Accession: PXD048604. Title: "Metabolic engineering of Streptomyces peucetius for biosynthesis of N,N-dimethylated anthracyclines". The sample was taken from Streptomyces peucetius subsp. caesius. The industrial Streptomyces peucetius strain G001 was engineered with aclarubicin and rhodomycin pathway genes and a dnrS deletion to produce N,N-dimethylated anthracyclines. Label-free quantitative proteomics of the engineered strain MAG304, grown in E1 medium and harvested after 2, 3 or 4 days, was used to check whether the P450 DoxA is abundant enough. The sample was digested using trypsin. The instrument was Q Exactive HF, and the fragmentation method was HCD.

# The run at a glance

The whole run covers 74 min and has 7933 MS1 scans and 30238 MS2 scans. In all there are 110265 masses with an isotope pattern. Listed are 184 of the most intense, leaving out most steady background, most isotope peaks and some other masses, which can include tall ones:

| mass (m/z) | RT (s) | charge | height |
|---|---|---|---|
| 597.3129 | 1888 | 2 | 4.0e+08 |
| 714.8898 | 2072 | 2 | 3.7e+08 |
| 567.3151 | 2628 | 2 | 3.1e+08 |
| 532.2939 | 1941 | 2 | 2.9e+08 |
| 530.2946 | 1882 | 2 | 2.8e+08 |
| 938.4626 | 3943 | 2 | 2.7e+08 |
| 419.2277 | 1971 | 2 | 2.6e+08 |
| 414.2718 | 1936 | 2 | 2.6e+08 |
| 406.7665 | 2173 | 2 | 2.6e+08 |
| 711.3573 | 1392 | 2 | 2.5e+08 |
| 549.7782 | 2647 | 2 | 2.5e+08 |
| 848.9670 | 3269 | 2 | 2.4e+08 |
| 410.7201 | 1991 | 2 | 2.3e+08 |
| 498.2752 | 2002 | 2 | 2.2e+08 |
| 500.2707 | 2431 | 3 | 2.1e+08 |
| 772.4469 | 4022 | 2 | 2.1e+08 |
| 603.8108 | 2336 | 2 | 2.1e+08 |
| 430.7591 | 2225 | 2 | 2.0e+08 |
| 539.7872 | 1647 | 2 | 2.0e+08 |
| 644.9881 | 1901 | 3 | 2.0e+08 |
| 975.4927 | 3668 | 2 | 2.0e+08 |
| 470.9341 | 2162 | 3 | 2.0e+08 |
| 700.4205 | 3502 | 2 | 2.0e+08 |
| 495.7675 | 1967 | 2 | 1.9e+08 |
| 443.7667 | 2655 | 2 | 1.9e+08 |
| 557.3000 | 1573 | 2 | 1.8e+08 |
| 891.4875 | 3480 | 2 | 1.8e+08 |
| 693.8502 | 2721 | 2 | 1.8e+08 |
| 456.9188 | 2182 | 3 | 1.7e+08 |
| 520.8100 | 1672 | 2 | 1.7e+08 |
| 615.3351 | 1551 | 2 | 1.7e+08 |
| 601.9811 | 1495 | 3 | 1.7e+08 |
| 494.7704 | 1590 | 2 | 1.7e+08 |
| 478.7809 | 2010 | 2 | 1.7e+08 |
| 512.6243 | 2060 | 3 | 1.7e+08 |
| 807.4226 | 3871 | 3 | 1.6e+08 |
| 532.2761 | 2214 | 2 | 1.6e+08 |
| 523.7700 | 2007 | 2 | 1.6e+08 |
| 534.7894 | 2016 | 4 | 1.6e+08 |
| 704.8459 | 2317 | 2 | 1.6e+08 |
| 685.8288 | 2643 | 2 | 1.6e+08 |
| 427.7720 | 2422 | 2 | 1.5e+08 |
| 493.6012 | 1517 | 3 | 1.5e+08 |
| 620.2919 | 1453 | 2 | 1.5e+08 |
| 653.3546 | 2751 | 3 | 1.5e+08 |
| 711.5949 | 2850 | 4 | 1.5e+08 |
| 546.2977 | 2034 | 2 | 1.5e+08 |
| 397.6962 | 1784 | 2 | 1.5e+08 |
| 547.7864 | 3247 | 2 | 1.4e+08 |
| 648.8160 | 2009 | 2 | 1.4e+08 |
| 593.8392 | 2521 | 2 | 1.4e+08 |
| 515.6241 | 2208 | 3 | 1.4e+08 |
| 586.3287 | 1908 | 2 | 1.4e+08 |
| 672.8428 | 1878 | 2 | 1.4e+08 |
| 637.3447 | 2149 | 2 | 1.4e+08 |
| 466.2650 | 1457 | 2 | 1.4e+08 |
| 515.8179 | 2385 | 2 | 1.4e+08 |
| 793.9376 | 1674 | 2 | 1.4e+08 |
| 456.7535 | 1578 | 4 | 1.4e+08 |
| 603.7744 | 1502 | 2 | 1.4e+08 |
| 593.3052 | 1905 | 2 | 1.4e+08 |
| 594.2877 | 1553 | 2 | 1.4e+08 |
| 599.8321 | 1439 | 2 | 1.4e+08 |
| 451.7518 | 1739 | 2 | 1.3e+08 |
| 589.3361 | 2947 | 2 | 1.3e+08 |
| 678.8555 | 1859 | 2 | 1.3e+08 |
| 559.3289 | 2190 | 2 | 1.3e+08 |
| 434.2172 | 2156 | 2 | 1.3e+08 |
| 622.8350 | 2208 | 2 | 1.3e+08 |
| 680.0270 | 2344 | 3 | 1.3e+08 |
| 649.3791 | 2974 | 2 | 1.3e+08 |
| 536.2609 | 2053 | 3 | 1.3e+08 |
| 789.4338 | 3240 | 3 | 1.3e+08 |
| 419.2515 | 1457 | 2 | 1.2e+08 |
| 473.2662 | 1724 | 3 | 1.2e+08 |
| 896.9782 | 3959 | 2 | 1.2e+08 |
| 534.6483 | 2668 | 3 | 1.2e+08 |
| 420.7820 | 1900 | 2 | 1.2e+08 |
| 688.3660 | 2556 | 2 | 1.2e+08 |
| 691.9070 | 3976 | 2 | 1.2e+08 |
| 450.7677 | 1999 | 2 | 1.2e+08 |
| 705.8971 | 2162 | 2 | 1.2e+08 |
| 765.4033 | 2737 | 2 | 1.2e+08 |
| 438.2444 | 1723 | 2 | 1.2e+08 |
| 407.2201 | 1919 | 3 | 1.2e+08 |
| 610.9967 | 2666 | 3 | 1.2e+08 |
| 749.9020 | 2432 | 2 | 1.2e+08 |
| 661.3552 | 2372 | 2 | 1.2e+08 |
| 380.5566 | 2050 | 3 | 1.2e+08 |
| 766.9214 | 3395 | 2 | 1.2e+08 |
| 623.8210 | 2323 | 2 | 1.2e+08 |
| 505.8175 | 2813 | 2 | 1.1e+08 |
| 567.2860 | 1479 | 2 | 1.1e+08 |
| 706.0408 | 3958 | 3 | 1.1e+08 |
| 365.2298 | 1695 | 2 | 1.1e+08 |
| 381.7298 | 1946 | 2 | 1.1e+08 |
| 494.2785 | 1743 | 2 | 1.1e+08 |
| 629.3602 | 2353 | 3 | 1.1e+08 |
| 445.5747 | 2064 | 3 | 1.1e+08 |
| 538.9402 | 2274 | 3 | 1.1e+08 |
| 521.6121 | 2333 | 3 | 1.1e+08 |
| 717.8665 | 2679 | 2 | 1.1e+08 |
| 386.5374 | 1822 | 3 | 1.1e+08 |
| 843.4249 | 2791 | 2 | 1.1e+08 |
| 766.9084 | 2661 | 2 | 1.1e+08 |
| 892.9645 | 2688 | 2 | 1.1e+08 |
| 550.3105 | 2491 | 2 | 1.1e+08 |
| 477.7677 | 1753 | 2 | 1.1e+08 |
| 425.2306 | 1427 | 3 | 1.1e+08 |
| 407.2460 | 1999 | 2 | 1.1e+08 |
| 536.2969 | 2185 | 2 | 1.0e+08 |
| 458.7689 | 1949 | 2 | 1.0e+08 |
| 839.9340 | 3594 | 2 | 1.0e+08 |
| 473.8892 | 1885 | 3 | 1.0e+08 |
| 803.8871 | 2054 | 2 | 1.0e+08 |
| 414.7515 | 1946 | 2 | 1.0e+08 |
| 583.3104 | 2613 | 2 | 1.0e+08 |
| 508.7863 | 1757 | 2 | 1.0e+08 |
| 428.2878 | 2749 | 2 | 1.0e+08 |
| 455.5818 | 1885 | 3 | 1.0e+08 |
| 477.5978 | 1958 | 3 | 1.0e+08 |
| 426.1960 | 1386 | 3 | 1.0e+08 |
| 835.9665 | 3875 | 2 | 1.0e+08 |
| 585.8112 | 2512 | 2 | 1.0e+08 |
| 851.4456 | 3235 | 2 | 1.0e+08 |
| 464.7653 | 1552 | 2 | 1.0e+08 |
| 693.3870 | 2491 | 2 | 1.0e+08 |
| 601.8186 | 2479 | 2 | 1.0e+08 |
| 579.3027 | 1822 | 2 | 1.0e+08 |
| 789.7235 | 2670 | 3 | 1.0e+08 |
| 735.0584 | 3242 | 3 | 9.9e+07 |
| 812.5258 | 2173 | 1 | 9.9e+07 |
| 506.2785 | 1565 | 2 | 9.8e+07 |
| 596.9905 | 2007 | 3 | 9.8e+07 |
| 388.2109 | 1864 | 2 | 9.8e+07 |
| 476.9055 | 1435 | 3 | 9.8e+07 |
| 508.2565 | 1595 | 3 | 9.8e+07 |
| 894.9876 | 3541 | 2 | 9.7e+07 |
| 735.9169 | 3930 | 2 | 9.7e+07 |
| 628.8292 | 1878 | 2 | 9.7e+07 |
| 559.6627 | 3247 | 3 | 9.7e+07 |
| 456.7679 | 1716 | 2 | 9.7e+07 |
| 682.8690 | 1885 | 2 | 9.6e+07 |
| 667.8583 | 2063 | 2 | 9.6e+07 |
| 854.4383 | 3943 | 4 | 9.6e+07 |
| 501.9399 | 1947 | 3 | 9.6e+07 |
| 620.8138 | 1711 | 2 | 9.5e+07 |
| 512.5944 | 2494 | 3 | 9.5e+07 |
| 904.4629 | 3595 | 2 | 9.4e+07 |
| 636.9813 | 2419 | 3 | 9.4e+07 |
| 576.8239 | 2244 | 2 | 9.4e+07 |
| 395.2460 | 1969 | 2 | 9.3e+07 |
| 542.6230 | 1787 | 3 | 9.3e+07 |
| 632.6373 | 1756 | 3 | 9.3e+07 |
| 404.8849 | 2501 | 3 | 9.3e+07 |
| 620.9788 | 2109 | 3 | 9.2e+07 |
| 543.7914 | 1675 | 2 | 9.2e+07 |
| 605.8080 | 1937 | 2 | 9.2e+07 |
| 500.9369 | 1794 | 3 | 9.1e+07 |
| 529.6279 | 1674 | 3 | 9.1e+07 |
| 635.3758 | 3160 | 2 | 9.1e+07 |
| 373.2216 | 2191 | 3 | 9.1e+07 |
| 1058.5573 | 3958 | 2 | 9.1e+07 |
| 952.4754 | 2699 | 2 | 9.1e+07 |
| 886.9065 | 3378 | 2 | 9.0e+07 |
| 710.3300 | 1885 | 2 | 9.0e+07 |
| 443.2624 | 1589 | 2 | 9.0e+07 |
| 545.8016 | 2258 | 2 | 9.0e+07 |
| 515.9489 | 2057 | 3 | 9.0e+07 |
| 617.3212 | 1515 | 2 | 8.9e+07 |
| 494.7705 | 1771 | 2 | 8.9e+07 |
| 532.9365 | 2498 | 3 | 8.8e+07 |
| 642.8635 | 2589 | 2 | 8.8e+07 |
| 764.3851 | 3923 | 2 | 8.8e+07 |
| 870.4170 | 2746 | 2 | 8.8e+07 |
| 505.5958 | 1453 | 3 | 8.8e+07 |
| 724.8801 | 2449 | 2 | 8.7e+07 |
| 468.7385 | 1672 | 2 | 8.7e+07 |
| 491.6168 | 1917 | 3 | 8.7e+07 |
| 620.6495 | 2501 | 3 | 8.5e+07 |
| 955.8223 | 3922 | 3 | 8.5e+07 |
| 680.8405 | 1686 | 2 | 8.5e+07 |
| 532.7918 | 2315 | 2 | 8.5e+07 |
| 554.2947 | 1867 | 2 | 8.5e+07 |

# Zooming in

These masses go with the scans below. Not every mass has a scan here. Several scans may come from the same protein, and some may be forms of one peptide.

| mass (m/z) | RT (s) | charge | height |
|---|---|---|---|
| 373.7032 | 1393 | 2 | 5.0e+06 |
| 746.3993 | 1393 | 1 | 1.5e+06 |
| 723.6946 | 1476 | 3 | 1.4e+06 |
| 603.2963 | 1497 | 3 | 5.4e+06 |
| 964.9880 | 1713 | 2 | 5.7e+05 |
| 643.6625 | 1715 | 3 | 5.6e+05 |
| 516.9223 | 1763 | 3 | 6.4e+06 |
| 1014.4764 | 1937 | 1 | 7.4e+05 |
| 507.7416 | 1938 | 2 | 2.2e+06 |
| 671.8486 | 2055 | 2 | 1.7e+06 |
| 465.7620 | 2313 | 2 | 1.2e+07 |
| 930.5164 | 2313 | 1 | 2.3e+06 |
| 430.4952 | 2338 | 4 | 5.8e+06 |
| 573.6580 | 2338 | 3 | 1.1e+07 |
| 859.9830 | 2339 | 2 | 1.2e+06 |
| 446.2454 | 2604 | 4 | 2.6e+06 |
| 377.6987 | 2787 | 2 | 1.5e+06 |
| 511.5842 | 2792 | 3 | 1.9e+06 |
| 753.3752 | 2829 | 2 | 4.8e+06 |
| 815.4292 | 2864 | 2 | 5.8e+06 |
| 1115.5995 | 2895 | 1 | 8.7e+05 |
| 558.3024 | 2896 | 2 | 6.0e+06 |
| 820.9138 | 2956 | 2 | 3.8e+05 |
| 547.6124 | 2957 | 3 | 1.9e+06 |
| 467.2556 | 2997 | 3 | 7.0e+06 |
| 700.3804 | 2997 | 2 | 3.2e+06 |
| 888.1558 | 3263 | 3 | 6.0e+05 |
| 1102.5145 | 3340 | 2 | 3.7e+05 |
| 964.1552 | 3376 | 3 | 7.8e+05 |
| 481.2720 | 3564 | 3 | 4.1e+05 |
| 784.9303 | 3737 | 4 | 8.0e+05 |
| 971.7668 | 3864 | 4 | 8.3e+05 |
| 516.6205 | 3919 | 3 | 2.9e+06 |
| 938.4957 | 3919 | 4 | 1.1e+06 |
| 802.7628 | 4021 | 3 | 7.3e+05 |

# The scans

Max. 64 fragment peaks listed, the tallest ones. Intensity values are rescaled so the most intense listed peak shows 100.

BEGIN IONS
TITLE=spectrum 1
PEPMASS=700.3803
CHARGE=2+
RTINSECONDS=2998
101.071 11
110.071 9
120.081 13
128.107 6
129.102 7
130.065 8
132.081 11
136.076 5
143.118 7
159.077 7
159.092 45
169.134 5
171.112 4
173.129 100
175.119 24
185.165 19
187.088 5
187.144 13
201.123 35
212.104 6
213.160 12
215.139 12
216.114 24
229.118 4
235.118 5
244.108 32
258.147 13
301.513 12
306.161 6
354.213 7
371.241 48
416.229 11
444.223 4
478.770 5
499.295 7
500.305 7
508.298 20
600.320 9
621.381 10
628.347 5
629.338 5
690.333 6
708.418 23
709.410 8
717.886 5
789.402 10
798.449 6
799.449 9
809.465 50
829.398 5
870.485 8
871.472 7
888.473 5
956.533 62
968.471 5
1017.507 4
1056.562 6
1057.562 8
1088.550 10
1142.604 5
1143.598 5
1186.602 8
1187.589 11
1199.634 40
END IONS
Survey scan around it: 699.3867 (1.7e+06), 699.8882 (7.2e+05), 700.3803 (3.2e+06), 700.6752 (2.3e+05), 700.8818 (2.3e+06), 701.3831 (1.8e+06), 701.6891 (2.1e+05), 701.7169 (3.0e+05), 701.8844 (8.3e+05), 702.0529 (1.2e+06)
What each peak is:
175.12 → y1
371.24 → y3
508.30 → y4
621.38 → y5
708.42 → y6
809.47 → y7
956.53 → y8
478.77 → y8++
1142.60 → y9
1199.63 → y10
600.32 → y10++
201.12 → b2
258.15 → b3
444.22 → b4
354.21 → y3-NH3
173.13 → a2
416.23 → a4
216.11 → int GW-CO
235.12 → int HP
244.11 → int GW
110.07 → immonium H
120.08 → immonium F
159.09 → immonium W
1143.60 → y9 isotope
Candidates:
- TVGWFTSLHPVR (confidence 0.99)

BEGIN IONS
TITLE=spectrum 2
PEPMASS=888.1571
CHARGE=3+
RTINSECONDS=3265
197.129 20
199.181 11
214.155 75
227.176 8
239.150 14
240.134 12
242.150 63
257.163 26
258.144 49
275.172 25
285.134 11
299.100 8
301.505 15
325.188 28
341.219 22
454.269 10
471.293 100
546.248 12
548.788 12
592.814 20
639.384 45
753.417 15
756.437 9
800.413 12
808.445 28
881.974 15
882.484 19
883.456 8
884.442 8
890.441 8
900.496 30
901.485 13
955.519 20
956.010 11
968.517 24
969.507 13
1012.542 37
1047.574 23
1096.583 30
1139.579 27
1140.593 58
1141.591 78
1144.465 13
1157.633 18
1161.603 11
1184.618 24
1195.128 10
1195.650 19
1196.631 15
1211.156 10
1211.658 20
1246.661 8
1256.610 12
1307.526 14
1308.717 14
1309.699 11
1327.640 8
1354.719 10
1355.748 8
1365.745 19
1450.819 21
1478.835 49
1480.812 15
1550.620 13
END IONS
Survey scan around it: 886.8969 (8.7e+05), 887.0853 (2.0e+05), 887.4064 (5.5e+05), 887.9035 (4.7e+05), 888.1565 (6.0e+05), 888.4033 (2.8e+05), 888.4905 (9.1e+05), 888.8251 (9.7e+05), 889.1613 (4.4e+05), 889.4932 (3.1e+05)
What each peak is:
275.17 → y2
471.29 → y4
639.38 → y6
753.42 → y7
900.50 → y8
1047.57 → y9
1184.62 → y10
592.81 → y10++
1354.72 → y12
1211.16 → y22++
1246.66 → y23++
242.15 → b2
341.22 → b3
756.44 → b7
968.52 → b9
1096.58 → b10
548.79 → b10++
1195.65 → b11
1308.72 → b12
1365.75 → b13
1478.84 → b14
808.45 → b15++
881.97 → b16++
955.52 → b17++
1012.54 → b18++
257.16 → y2-H2O
258.14 → y2-NH3
454.27 → y4-NH3
883.46 → y8-NH3
214.16 → a2
882.48 → parent-NH3+++
197.13 → int PV
285.13 → int HF
325.19 → int PVQ
546.25 → int HFFN
1211.66 → y22++ isotope
Candidates:
- (+57.02)-LAVATSRPDQVIGIHFFNPAPVQK (confidence 0.60)

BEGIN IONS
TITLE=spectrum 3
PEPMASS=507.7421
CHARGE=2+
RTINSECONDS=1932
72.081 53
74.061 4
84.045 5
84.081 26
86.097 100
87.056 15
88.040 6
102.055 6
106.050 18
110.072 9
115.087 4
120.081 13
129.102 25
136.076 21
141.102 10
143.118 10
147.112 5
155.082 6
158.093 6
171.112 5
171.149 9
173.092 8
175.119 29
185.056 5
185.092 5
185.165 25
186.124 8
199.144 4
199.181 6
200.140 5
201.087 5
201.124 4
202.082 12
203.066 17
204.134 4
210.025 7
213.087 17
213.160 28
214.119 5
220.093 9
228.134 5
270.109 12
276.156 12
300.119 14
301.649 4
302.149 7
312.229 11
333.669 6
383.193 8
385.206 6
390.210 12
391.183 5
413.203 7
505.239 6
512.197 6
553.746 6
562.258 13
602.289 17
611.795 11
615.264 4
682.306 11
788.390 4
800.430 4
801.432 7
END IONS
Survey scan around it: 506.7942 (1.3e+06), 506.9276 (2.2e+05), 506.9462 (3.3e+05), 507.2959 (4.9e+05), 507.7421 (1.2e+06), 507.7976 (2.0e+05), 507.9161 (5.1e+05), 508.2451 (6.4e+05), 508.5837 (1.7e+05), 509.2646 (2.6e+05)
What each peak is:
106.05 → y1
220.09 → y2
171.11 → b2
383.19 → b4
682.31 → b7
88.04 → y1-H2O
202.08 → y2-H2O
203.07 → y2-NH3
615.26 → y6-NH3
143.12 → a2
270.11 → int GPD
300.12 → int DPS
413.20 → int PSDI
512.20 → int PDPSD
86.10 → immonium L/I
87.06 → immonium N
Candidates:
- LGPDPSDINS (confidence 0.99)
Likely also present: LVVVPDGASR/2 at m/z 506.79, with y1 175.12, b2 213.16, b3 312.23, y4 390.21, y5 505.24, y6 602.29, y8 800.43

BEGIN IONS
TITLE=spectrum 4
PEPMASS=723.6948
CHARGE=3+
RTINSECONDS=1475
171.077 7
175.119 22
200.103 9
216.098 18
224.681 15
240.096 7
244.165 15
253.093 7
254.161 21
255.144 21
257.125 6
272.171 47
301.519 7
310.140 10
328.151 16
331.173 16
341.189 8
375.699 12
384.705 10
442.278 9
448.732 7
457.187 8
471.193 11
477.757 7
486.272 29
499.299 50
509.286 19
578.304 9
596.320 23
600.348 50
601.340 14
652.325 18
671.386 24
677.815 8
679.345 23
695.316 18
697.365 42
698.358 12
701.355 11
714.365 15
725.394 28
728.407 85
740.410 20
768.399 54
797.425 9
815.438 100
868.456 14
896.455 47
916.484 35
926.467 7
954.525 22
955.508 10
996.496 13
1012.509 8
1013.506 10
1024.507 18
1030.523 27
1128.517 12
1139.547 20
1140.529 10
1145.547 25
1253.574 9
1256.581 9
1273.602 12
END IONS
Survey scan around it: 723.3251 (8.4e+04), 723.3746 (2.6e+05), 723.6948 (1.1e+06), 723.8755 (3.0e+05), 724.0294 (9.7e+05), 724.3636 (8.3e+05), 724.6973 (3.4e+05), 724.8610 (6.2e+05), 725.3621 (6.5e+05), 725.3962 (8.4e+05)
What each peak is: none made
Candidates: unknown

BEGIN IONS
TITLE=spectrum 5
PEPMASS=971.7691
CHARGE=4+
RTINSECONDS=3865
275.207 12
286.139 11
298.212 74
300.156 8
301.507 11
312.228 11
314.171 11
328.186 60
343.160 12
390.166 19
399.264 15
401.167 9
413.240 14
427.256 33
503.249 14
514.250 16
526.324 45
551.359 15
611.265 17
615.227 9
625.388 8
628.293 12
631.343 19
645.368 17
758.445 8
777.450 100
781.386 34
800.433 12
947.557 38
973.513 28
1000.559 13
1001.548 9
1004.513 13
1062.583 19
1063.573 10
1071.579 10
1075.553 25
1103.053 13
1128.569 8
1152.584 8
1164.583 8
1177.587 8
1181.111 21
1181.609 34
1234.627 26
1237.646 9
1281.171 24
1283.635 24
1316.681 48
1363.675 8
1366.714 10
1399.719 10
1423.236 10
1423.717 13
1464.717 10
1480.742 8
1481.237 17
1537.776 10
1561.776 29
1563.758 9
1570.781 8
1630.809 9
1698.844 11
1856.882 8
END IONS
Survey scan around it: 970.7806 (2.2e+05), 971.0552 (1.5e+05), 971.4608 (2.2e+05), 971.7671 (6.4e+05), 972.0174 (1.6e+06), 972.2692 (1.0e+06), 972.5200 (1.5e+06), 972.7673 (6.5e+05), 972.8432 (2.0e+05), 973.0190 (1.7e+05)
What each peak is:
275.21 → y2
551.36 → y4
777.45 → y6
947.56 → y8
1062.58 → y9
1177.59 → y10
1234.63 → y11
1363.68 → y12
1464.72 → y13
1561.78 → y14
781.39 → y14++
1103.05 → y20++
1152.58 → y21++
1181.11 → y22++
1237.65 → y23++
1281.17 → y24++
1316.68 → y25++
1423.24 → y27++
1480.74 → y28++
298.21 → b3
526.32 → b5
625.39 → b6
286.14 → int VGE
300.16 → int GEL
312.23 → int VVL
328.19 → int VLD
343.16 → int LDN
390.17 → int PEY
401.17 → int DVGE
427.26 → int VVLD
503.25 → int IPEY
615.23 → int PTEGDD
631.34 → int PEYLK
1181.61 → y22++ isotope
1481.24 → y28++ isotope
Candidates:
- VVVLDVGELDNVASLGVRPVGYAPTEGDDGIPEYLKK (confidence 0.99)

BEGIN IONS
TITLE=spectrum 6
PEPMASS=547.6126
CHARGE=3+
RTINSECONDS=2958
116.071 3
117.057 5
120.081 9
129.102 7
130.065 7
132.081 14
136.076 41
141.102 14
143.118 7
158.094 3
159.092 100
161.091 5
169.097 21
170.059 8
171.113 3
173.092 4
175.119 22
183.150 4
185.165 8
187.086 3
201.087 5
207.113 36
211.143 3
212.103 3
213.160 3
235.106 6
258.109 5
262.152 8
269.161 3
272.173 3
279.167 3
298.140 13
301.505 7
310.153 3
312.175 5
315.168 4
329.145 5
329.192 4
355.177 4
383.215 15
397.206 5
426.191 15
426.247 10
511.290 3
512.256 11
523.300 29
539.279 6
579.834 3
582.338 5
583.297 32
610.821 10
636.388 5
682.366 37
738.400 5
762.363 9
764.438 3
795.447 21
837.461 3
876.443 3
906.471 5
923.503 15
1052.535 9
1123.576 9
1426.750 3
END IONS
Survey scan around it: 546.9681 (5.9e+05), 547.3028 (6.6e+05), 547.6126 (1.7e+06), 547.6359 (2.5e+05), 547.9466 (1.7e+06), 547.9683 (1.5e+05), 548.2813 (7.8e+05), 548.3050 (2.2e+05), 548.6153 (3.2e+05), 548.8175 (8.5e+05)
What each peak is:
175.12 → y1
312.18 → y2
383.22 → y3
512.26 → y4
583.30 → y5
682.37 → y6
795.45 → y7
923.50 → y8
1052.54 → y9
1123.58 → y10
610.82 → y11++
235.11 → b2
158.09 → y1-NH3
906.47 → y8-NH3
207.11 → a2
141.10 → int PA-CO
143.12 → int VA-CO
169.10 → int PA
171.11 → int VA
173.09 → int AE-CO
185.17 → int IV-CO
201.09 → int AE
213.16 → int IV
258.11 → int EQ
298.14 → int PAE
329.15 → int AEQ
355.18 → int WPA
539.28 → int PAEQI
136.08 → immonium Y
159.09 → immonium W
Candidates:
- AYWPAEQIVAEAHR (confidence 0.99)
Likely also present: KLDFEEIQIPPGPR/3 at m/z 546.97, with y2 272.17, y3 329.19, y4 426.25, y5 523.30, b6 762.36, y7 764.44

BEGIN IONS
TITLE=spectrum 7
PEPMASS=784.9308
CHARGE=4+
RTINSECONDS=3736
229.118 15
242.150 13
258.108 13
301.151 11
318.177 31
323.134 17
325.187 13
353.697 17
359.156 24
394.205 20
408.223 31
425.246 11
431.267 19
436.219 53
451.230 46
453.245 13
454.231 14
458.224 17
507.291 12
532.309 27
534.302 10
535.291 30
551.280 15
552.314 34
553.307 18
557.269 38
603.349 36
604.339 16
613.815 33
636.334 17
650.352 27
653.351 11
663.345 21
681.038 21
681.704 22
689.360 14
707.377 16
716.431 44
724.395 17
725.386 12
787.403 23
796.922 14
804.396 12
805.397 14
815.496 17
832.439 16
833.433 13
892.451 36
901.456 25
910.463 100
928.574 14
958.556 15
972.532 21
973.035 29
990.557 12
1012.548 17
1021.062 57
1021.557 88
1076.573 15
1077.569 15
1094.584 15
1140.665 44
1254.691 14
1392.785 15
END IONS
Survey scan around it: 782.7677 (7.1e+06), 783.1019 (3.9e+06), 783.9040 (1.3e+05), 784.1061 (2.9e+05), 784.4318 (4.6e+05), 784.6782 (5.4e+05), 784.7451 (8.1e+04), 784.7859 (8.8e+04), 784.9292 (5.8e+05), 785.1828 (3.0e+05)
What each peak is: none made
Candidates: no confident match

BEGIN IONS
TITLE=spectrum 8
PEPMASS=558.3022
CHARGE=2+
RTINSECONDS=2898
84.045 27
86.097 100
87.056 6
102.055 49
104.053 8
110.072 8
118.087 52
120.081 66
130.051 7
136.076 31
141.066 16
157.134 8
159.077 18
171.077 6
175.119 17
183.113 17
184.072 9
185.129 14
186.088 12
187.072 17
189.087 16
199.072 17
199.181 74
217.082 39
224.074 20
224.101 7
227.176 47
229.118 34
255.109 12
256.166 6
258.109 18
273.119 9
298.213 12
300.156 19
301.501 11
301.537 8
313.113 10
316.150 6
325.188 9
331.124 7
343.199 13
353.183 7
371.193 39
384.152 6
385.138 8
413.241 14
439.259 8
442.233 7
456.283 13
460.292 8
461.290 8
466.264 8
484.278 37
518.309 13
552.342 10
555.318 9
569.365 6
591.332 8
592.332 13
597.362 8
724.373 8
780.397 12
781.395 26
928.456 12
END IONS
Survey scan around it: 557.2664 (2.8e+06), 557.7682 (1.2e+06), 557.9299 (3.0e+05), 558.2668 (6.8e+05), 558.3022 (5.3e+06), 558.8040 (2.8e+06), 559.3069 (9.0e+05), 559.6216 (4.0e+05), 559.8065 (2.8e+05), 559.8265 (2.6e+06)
What each peak is:
118.09 → y1
227.18 → b2
298.21 → b3
413.24 → b4
484.28 → b5
597.36 → b6
229.12 → y2-H2O
316.15 → y3-H2O
466.26 → b5-H2O
199.18 → a2
456.28 → a5
569.37 → a6
255.11 → int ANS-H2O
256.17 → int AIA
258.11 → int ADA
273.12 → int ANS
300.16 → int LAD
313.11 → int NSE-H2O
331.12 → int NSE
371.19 → int LADA
84.05 → immonium E-H2O
86.10 → immonium L/I
87.06 → immonium N
102.06 → immonium E
Candidates:
- LLADAIANSEV (confidence 0.99)

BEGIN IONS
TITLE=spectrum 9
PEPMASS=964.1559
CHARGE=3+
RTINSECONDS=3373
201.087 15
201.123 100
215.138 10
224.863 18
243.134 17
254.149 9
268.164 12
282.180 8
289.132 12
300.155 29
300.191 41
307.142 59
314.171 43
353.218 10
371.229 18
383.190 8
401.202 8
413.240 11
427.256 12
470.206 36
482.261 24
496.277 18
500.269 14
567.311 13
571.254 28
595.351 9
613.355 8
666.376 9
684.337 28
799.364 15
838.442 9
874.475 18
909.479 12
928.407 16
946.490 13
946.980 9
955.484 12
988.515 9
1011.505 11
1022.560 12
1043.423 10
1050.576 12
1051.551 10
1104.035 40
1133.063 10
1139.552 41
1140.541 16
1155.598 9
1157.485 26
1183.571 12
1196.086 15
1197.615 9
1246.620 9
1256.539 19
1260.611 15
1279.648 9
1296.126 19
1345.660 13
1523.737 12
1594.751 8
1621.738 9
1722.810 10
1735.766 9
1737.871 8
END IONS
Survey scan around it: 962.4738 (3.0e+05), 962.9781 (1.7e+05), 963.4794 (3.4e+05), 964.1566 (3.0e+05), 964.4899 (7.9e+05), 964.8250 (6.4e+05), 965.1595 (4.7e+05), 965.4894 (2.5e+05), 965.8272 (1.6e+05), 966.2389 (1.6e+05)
What each peak is:
307.14 → y2
470.21 → y3
571.25 → y4
684.34 → y5
799.36 → y6
928.41 → y7
1157.49 → y9
1256.54 → y10
946.49 → y16++
1104.04 → y19++
1139.55 → y20++
1196.09 → y21++
1260.61 → y22++
1296.13 → y23++
1345.66 → y24++
201.12 → b2
300.19 → b3
371.23 → b4
500.27 → b5
613.36 → b6
1155.60 → b11
289.13 → y2-H2O
282.18 → b3-H2O
353.22 → b4-H2O
482.26 → b5-H2O
666.38 → b7-H2O
201.09 → int AE
215.14 → int LT
243.13 → int EL
268.16 → int PGL
300.16 → int VAE
314.17 → int AEL
413.24 → int VAEL
Candidates:
- TVVAELAGEERPGLVLVNDEDLTYC(+57.02)K (confidence 0.99)

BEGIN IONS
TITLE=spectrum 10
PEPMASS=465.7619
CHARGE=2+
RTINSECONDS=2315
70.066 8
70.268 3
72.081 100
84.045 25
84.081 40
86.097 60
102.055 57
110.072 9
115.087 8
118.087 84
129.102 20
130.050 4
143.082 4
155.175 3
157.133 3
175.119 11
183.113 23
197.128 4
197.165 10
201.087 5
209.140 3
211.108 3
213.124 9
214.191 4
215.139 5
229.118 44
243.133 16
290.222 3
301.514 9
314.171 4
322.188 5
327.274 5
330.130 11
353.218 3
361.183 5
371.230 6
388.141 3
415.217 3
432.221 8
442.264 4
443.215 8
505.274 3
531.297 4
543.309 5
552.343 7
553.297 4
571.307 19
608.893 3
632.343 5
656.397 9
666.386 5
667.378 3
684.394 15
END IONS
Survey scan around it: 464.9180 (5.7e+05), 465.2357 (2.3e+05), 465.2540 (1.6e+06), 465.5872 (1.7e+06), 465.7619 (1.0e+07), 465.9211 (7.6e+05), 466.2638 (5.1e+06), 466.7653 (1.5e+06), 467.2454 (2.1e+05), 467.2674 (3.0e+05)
What each peak is:
118.09 → y1
371.23 → b3
442.26 → b4
571.31 → b5
684.39 → b6
229.12 → y2-H2O
353.22 → b3-H2O
213.12 → b4-NH3++
553.30 → b5-H2O
666.39 → b6-H2O
214.19 → a2
656.40 → a6
201.09 → int EA
215.14 → int IE-CO
243.13 → int IE
314.17 → int IEA
330.13 → int EAE
443.22 → int IEAE
72.08 → immonium V
84.05 → immonium E-H2O
84.08 → immonium K-NH3
86.10 → immonium L/I
102.06 → immonium E
Candidates:
- KIEAELEV (confidence 0.98)

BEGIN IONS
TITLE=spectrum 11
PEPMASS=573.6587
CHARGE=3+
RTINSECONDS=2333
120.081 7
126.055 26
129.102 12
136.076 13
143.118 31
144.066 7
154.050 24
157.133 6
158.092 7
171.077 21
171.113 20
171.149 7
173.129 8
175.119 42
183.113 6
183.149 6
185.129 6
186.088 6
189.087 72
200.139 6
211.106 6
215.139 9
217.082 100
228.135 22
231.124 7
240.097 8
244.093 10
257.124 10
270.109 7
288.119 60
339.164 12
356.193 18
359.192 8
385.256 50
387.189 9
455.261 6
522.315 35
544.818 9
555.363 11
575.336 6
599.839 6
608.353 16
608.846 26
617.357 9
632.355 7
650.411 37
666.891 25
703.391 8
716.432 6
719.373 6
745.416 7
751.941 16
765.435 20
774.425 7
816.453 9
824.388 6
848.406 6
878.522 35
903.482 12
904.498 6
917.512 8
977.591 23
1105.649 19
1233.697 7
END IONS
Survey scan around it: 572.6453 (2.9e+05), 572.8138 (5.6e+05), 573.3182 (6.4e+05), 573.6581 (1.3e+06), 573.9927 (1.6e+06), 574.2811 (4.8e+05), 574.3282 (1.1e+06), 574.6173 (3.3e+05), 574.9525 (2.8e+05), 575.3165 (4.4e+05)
What each peak is:
175.12 → y1
385.26 → y3
522.32 → y4
650.41 → y5
765.44 → y6
878.52 → y7
977.59 → y8
1105.65 → y9
1233.70 → y10
617.36 → y10++
666.89 → y11++
716.43 → y12++
751.94 → y13++
217.08 → b2
288.12 → b3
387.19 → b4
158.09 → y1-NH3
544.82 → y9-NH3++
608.35 → y10-H2O++
608.85 → y10-NH3++
270.11 → b3-H2O
189.09 → a2
359.19 → a4
143.12 → int AV-CO
171.11 → int AV
200.14 → int VQ-CO
228.14 → int VQ
257.12 → int QQ
356.19 → int VQQ
455.26 → int VVQQ
Candidates:
- SEAVVQQVLDKHPIR (confidence 0.99)

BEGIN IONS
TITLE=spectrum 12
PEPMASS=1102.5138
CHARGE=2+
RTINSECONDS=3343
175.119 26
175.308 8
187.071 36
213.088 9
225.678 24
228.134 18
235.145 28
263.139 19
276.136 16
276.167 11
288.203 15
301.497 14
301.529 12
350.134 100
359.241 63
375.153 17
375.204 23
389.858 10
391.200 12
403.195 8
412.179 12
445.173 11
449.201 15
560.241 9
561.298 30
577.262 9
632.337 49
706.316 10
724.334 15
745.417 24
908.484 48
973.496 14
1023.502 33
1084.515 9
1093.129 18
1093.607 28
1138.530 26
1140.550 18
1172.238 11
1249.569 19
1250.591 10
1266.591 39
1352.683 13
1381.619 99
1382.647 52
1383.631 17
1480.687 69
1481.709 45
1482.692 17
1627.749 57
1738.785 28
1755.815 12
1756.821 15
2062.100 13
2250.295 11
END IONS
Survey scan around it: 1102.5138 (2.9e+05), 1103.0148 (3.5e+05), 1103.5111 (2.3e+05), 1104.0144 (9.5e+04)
What each peak is:
175.12 → y1
288.20 → y2
359.24 → y3
561.30 → y5
632.34 → y6
745.42 → y7
908.48 → y8
1023.50 → y9
1138.53 → y10
1266.59 → y11
1381.62 → y12
1480.69 → y13
1627.75 → y14
1755.82 → y15
187.07 → b2
350.13 → b3
449.20 → b4
577.26 → b5
724.33 → b6
1249.57 → y11-NH3
1738.79 → y15-NH3
560.24 → b5-NH3
706.32 → b6-H2O
228.13 → int VQ
235.15 → int YV-CO
263.14 → int YV
276.14 → int QF
375.20 → int VQF
391.20 → int YVQ
1756.82 → y15 isotope
Candidates:
- GEYVQFVDQDDYLASDALR (confidence 0.99)

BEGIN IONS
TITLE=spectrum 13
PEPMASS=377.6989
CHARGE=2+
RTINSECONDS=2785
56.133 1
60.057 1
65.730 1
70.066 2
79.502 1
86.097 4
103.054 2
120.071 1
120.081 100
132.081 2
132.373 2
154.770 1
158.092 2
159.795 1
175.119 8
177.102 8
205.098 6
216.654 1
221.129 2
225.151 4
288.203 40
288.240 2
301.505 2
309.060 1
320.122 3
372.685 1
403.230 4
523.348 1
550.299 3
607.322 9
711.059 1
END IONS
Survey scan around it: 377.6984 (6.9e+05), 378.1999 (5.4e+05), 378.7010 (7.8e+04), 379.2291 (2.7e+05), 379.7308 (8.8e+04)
What each peak is: none made
Candidates: no reliable match

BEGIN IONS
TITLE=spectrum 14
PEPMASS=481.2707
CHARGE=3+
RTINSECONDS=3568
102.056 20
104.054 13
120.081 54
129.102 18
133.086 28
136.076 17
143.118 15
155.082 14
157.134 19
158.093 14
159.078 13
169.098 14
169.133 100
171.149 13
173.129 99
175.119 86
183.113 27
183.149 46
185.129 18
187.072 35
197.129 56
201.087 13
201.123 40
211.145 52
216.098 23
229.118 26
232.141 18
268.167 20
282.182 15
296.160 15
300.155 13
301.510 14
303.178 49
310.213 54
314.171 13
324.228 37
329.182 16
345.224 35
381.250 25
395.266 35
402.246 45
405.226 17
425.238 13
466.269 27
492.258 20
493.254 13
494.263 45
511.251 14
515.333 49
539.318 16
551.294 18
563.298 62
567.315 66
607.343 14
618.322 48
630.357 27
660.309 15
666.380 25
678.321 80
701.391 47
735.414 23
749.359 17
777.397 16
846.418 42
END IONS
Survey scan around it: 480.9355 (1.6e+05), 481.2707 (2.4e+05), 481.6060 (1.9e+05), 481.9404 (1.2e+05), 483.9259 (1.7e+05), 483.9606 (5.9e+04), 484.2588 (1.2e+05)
What each peak is:
175.12 → y1
345.22 → y3
515.33 → y5
630.36 → y6
701.39 → y7
201.09 → b2
314.17 → b3
158.09 → y1-NH3
296.16 → b3-H2O
511.25 → b5-H2O
102.06 → a1
Candidates:
- EALSQLVADGLAVR (confidence 0.90)
Likely also present: SLPLLAPMSEVAGR/3 at m/z 480.93, with b2 201.12, y2 232.14, y3 303.18, y4 402.25, y6 618.32, y7 749.36, y8 846.42

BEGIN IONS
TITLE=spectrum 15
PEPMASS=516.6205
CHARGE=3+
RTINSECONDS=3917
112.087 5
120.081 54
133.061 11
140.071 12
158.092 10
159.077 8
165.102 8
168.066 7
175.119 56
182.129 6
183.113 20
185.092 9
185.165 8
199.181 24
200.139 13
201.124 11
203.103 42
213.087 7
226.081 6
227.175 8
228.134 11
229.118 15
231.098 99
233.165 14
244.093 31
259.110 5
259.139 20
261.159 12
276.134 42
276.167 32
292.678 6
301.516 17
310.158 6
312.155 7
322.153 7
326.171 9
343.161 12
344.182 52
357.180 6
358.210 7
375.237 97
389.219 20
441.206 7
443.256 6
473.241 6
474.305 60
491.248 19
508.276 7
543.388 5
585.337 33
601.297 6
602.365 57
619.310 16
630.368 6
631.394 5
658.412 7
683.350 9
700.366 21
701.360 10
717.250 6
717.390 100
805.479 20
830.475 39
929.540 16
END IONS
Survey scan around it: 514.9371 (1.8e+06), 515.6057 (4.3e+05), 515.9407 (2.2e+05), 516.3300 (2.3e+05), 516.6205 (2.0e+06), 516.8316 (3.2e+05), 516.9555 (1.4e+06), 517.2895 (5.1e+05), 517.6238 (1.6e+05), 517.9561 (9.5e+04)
What each peak is:
175.12 → y1
276.17 → y2
375.24 → y3
474.31 → y4
602.37 → y5
717.39 → y6
830.48 → y7
929.54 → y8
231.10 → b2
344.18 → b3
491.25 → b4
619.31 → b5
158.09 → y1-NH3
259.14 → y2-NH3
358.21 → y3-NH3
585.34 → y5-NH3
292.68 → y5-H2O++
213.09 → b2-H2O
326.17 → b3-H2O
473.24 → b4-H2O
601.30 → b5-H2O
700.37 → b6-H2O
701.36 → b6-NH3
203.10 → a2
183.11 → int VT-H2O
200.14 → int QV-CO
201.12 → int VT
228.13 → int QV
229.12 → int LD
233.17 → int IF-CO
244.09 → int DQ
261.16 → int IF
276.13 → int FQ
343.16 → int DQV
357.18 → int LDQ
389.22 → int IFQ
112.09 → immonium R-NH3
120.08 → immonium F
Candidates:
- TEIFQVLDQVVTR (confidence 0.99)

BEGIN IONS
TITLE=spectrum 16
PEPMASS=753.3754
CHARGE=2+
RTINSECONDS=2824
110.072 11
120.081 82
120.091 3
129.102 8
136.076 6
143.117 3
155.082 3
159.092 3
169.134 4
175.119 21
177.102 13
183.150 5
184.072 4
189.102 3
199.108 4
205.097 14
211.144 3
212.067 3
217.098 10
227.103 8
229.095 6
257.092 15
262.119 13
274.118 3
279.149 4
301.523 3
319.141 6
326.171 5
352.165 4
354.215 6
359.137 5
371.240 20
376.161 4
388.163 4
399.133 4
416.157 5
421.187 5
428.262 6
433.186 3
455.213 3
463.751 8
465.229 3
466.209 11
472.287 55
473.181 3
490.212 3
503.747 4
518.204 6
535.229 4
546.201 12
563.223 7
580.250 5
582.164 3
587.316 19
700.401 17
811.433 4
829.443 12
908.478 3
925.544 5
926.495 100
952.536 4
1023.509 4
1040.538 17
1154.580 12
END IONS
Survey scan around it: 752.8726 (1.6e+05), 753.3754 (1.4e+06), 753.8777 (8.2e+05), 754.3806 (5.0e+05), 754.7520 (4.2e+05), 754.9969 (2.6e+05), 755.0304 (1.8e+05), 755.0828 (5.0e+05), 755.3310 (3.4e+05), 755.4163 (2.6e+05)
What each peak is: none made
Candidates: unidentified

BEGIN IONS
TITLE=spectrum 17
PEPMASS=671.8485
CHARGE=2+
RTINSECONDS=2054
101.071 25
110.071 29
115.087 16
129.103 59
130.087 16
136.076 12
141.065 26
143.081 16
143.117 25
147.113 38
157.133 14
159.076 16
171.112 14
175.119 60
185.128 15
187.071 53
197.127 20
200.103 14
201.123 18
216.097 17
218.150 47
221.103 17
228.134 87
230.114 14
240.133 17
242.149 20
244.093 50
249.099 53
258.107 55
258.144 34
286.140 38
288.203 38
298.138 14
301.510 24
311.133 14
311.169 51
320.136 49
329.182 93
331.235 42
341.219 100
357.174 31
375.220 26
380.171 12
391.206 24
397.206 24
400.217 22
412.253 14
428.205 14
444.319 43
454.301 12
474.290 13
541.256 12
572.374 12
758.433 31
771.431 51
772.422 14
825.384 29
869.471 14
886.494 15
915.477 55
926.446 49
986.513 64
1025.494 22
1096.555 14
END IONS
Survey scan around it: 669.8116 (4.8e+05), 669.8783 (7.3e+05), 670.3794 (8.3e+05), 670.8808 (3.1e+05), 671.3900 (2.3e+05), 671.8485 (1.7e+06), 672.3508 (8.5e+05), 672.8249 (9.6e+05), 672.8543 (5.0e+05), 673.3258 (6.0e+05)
What each peak is:
147.11 → y1
218.15 → y2
331.24 → y3
444.32 → y4
572.37 → y5
758.43 → y7
886.49 → y8
187.07 → b2
258.11 → b3
129.10 → y1-H2O
130.09 → y1-NH3
201.12 → y2-NH3
869.47 → y8-NH3
311.13 → b4-H2O
159.08 → a2
230.11 → a3
357.17 → int DQL
101.07 → immonium Q
Candidates:
- ADAAQQADQLIAK (confidence 0.90)

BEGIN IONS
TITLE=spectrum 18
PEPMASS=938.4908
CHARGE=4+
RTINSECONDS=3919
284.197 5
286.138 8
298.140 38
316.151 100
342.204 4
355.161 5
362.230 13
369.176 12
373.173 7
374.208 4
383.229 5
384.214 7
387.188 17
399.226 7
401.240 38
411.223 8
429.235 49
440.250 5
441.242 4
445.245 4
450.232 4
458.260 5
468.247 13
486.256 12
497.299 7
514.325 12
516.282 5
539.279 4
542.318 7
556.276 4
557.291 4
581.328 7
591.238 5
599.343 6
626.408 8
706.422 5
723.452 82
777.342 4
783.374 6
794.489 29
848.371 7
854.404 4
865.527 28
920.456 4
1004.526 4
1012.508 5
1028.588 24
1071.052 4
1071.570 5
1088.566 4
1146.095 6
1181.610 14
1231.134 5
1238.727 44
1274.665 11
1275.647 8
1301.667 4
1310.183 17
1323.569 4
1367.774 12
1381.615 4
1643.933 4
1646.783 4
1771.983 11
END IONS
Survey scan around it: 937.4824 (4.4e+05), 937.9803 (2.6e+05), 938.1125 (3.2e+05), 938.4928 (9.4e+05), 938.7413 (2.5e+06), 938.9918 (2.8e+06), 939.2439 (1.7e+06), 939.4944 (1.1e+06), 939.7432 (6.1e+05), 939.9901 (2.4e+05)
What each peak is: none made
Candidates: none found

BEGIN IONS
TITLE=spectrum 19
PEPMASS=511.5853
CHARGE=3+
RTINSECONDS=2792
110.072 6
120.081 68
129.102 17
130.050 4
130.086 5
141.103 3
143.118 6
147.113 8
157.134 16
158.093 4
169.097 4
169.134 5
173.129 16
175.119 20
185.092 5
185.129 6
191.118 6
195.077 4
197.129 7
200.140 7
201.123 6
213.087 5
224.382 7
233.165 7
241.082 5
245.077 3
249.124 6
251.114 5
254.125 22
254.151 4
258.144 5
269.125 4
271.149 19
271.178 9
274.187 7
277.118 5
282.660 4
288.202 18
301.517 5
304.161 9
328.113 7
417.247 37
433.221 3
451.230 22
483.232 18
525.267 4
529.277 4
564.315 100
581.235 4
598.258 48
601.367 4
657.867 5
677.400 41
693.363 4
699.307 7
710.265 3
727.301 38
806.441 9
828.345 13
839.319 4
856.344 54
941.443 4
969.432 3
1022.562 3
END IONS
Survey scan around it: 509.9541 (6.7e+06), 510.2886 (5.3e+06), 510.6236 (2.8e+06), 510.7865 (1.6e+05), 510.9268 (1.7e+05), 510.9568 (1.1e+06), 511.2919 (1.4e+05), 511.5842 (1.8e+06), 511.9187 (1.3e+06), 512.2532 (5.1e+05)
What each peak is: none made
Candidates: no reliable match

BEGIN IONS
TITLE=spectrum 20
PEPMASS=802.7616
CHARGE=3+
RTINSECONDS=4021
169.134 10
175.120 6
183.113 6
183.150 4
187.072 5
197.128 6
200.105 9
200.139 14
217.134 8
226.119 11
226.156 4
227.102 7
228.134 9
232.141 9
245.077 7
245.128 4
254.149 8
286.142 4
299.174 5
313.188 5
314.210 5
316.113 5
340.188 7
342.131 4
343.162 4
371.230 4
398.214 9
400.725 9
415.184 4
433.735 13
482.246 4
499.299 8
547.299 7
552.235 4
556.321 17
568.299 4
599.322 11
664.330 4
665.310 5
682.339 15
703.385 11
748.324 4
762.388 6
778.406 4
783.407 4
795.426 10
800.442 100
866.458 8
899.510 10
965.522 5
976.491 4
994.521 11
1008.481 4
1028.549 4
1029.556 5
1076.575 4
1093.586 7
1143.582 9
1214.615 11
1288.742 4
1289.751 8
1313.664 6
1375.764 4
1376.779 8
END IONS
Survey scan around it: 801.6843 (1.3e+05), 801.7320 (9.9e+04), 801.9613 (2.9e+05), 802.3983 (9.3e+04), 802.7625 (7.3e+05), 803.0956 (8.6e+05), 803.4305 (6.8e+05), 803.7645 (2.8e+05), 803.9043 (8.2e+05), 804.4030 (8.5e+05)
What each peak is:
175.12 → y1
232.14 → y2
499.30 → y5
556.32 → y6
703.39 → y7
800.44 → y8
400.73 → y8++
899.51 → y9
1028.55 → y10
1143.58 → y11
1214.62 → y12
228.13 → b2
343.16 → b3
682.34 → b6
795.43 → b7
866.46 → b8
994.52 → b9
1093.59 → b10
783.41 → y8-NH3
762.39 → y15-NH3++
552.24 → b5-NH3
664.33 → b6-H2O
665.31 → b6-NH3
778.41 → b7-NH3
200.14 → a2
169.13 → int VP-CO
187.07 → int AD
197.13 → int VP
200.11 → int AQ
217.13 → int PF-CO
226.12 → int GPA
227.10 → int PE
245.08 → int DE
245.13 → int PF
286.14 → int VAD
313.19 → int LAQ
316.11 → int ADE
340.19 → int PEI
342.13 → int DPE
415.18 → int VADE
1029.56 → y10 isotope
Candidates:
- QVDPEILAQVVADEVPFGPAVGR (confidence 0.99)

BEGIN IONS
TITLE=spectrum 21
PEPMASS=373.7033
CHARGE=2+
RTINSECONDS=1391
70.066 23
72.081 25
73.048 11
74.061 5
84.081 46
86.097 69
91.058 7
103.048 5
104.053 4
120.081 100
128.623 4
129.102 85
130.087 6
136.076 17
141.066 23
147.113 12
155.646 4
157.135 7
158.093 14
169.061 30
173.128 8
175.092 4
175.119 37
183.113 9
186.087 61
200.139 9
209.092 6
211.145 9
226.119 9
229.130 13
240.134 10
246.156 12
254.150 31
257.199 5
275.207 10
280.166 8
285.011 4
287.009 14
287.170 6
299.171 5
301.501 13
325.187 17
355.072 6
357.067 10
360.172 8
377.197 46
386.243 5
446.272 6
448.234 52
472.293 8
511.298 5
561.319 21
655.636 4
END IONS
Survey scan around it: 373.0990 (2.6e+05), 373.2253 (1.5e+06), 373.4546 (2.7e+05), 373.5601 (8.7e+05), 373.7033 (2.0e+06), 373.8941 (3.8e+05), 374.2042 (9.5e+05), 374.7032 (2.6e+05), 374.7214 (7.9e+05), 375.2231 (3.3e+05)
What each peak is:
175.12 → y1
246.16 → y2
377.20 → y3
448.23 → y4
561.32 → y5
186.09 → b2
299.17 → b3
229.13 → y2-NH3
360.17 → y3-NH3
169.06 → b2-NH3
158.09 → a2
86.10 → immonium L/I
104.05 → immonium M
Candidates:
- ANLAMAR (confidence 0.99)

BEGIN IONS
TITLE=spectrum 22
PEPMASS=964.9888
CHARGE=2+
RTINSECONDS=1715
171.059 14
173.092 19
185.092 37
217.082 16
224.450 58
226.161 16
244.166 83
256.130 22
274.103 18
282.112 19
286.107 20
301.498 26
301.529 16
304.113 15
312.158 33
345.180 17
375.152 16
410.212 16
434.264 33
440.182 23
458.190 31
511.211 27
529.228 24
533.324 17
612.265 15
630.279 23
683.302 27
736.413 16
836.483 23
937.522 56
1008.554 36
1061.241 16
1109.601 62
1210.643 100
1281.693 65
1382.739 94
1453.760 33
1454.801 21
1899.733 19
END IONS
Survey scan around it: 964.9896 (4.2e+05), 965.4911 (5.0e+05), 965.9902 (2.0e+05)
What each peak is:
434.26 → y4
533.32 → y5
836.48 → y8
937.52 → y9
1008.55 → y10
1109.60 → y11
1210.64 → y12
1281.69 → y13
1382.74 → y14
1453.76 → y15
274.10 → b3
375.15 → b4
458.19 → b5-H2O
529.23 → b6-H2O
630.28 → b7-H2O
173.09 → int TA
217.08 → int DT
304.11 → int SDT
Candidates:
- ASDTTATATTATTTTVSTVK (confidence 0.99)

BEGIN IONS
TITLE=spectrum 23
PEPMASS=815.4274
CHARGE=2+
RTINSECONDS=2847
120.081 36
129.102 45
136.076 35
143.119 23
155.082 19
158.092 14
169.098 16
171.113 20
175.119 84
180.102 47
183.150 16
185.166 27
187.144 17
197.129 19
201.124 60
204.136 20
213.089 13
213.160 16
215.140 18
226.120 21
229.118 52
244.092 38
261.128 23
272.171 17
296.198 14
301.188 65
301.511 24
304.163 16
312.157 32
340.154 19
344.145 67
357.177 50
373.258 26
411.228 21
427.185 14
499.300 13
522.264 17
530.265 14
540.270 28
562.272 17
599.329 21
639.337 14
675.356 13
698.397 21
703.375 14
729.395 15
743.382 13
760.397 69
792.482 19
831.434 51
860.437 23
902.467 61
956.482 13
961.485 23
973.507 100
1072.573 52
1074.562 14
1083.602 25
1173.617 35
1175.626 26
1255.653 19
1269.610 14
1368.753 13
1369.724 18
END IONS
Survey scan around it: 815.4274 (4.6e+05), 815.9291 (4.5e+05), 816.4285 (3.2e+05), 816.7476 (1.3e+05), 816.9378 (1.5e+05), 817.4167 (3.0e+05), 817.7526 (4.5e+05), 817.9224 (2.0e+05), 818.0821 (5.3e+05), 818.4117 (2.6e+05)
What each peak is:
175.12 → y1
373.26 → y3
703.38 → y6
760.40 → y7
831.43 → y8
902.47 → y9
973.51 → y10
1072.57 → y11
1173.62 → y12
229.12 → b2
344.15 → b3
158.09 → y1-NH3
956.48 → y10-NH3
540.27 → b5-H2O
639.34 → b6-H2O
201.12 → a2
143.12 → int VA-CO
171.11 → int VA
187.14 → int LT-CO
197.13 → int LT-H2O
215.14 → int LT
Candidates:
- DLDLTVAAAGNTDVVR (confidence 0.99)

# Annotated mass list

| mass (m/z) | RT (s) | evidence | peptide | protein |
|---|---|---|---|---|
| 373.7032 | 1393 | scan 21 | ANLAMAR | Secreted protein (A0ABY6I689) |
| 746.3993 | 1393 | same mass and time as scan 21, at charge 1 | ANLAMAR | Secreted protein (A0ABY6I689) |
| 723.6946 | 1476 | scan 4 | unlabelled | - |
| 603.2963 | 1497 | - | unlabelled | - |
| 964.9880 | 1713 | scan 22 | ASDTTATATTATTTTVSTVK | - |
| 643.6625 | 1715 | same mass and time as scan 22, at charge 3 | ASDTTATATTATTTTVSTVK | - |
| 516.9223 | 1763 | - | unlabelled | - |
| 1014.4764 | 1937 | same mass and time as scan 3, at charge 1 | LGPDPSDINS | - |
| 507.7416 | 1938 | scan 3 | LGPDPSDINS | - |
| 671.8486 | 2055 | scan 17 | ADAAQQADQLIAK | - |
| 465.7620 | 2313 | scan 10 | KIEAELEV | Secreted protein (A0ABY6I689) |
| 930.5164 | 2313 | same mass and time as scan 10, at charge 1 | KIEAELEV | Secreted protein (A0ABY6I689) |
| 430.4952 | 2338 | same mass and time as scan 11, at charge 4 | SEAVVQQVLDKHPIR | 3-hydroxybutyryl-CoA dehydrogenase (A0ABY6I5A2) |
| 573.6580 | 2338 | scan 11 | SEAVVQQVLDKHPIR | 3-hydroxybutyryl-CoA dehydrogenase (A0ABY6I5A2) |
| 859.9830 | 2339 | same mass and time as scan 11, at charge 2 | SEAVVQQVLDKHPIR | 3-hydroxybutyryl-CoA dehydrogenase (A0ABY6I5A2) |
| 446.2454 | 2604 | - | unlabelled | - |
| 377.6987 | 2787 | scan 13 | unlabelled | - |
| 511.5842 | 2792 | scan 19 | unlabelled | - |
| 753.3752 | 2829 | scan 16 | unlabelled | - |
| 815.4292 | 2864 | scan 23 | DLDLTVAAAGNTDVVR | Secreted protein (A0ABY6I689) |
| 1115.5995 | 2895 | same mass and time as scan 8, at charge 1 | LLADAIANSEV | - |
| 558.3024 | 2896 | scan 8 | LLADAIANSEV | - |
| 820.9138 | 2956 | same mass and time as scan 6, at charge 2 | AYWPAEQIVAEAHR | - |
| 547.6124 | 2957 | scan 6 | AYWPAEQIVAEAHR | - |
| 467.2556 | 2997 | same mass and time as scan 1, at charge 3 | TVGWFTSLHPVR | - |
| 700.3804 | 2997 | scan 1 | TVGWFTSLHPVR | - |
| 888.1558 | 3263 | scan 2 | (+57.02)-LAVATSRPDQVIGIHFFNPAPVQK (uncertain) | 3-hydroxybutyryl-CoA dehydrogenase (A0ABY6I5A2), if the peptide is right |
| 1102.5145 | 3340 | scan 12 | GEYVQFVDQDDYLASDALR | - |
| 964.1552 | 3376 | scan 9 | TVVAELAGEERPGLVLVNDEDLTYC(+57.02)K | - |
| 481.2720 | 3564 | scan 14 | EALSQLVADGLAVR | - |
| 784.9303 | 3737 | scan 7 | unlabelled | - |
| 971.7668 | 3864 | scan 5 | VVVLDVGELDNVASLGVRPVGYAPTEGDDGIPEYLKK | - |
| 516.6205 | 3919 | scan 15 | TEIFQVLDQVVTR | 3-hydroxybutyryl-CoA dehydrogenase (A0ABY6I5A2) |
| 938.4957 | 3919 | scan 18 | unlabelled | - |
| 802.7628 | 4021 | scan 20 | QVDPEILAQVVADEVPFGPAVGR | - |

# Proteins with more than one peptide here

- Scans 10, 21 and 23: 3 peptides of Secreted protein (OGH68_14135, A0ABY6I689). These scans cover residues 39-54, 105-111 and 116-123 of its 123 residues.
- Scans 11 and 15: 2 peptides of 3-hydroxybutyryl-CoA dehydrogenase (OGH68_06625, A0ABY6I5A2). These scans cover residues 99-111 and 169-183 of its 286 residues. Scan 2 may belong here too.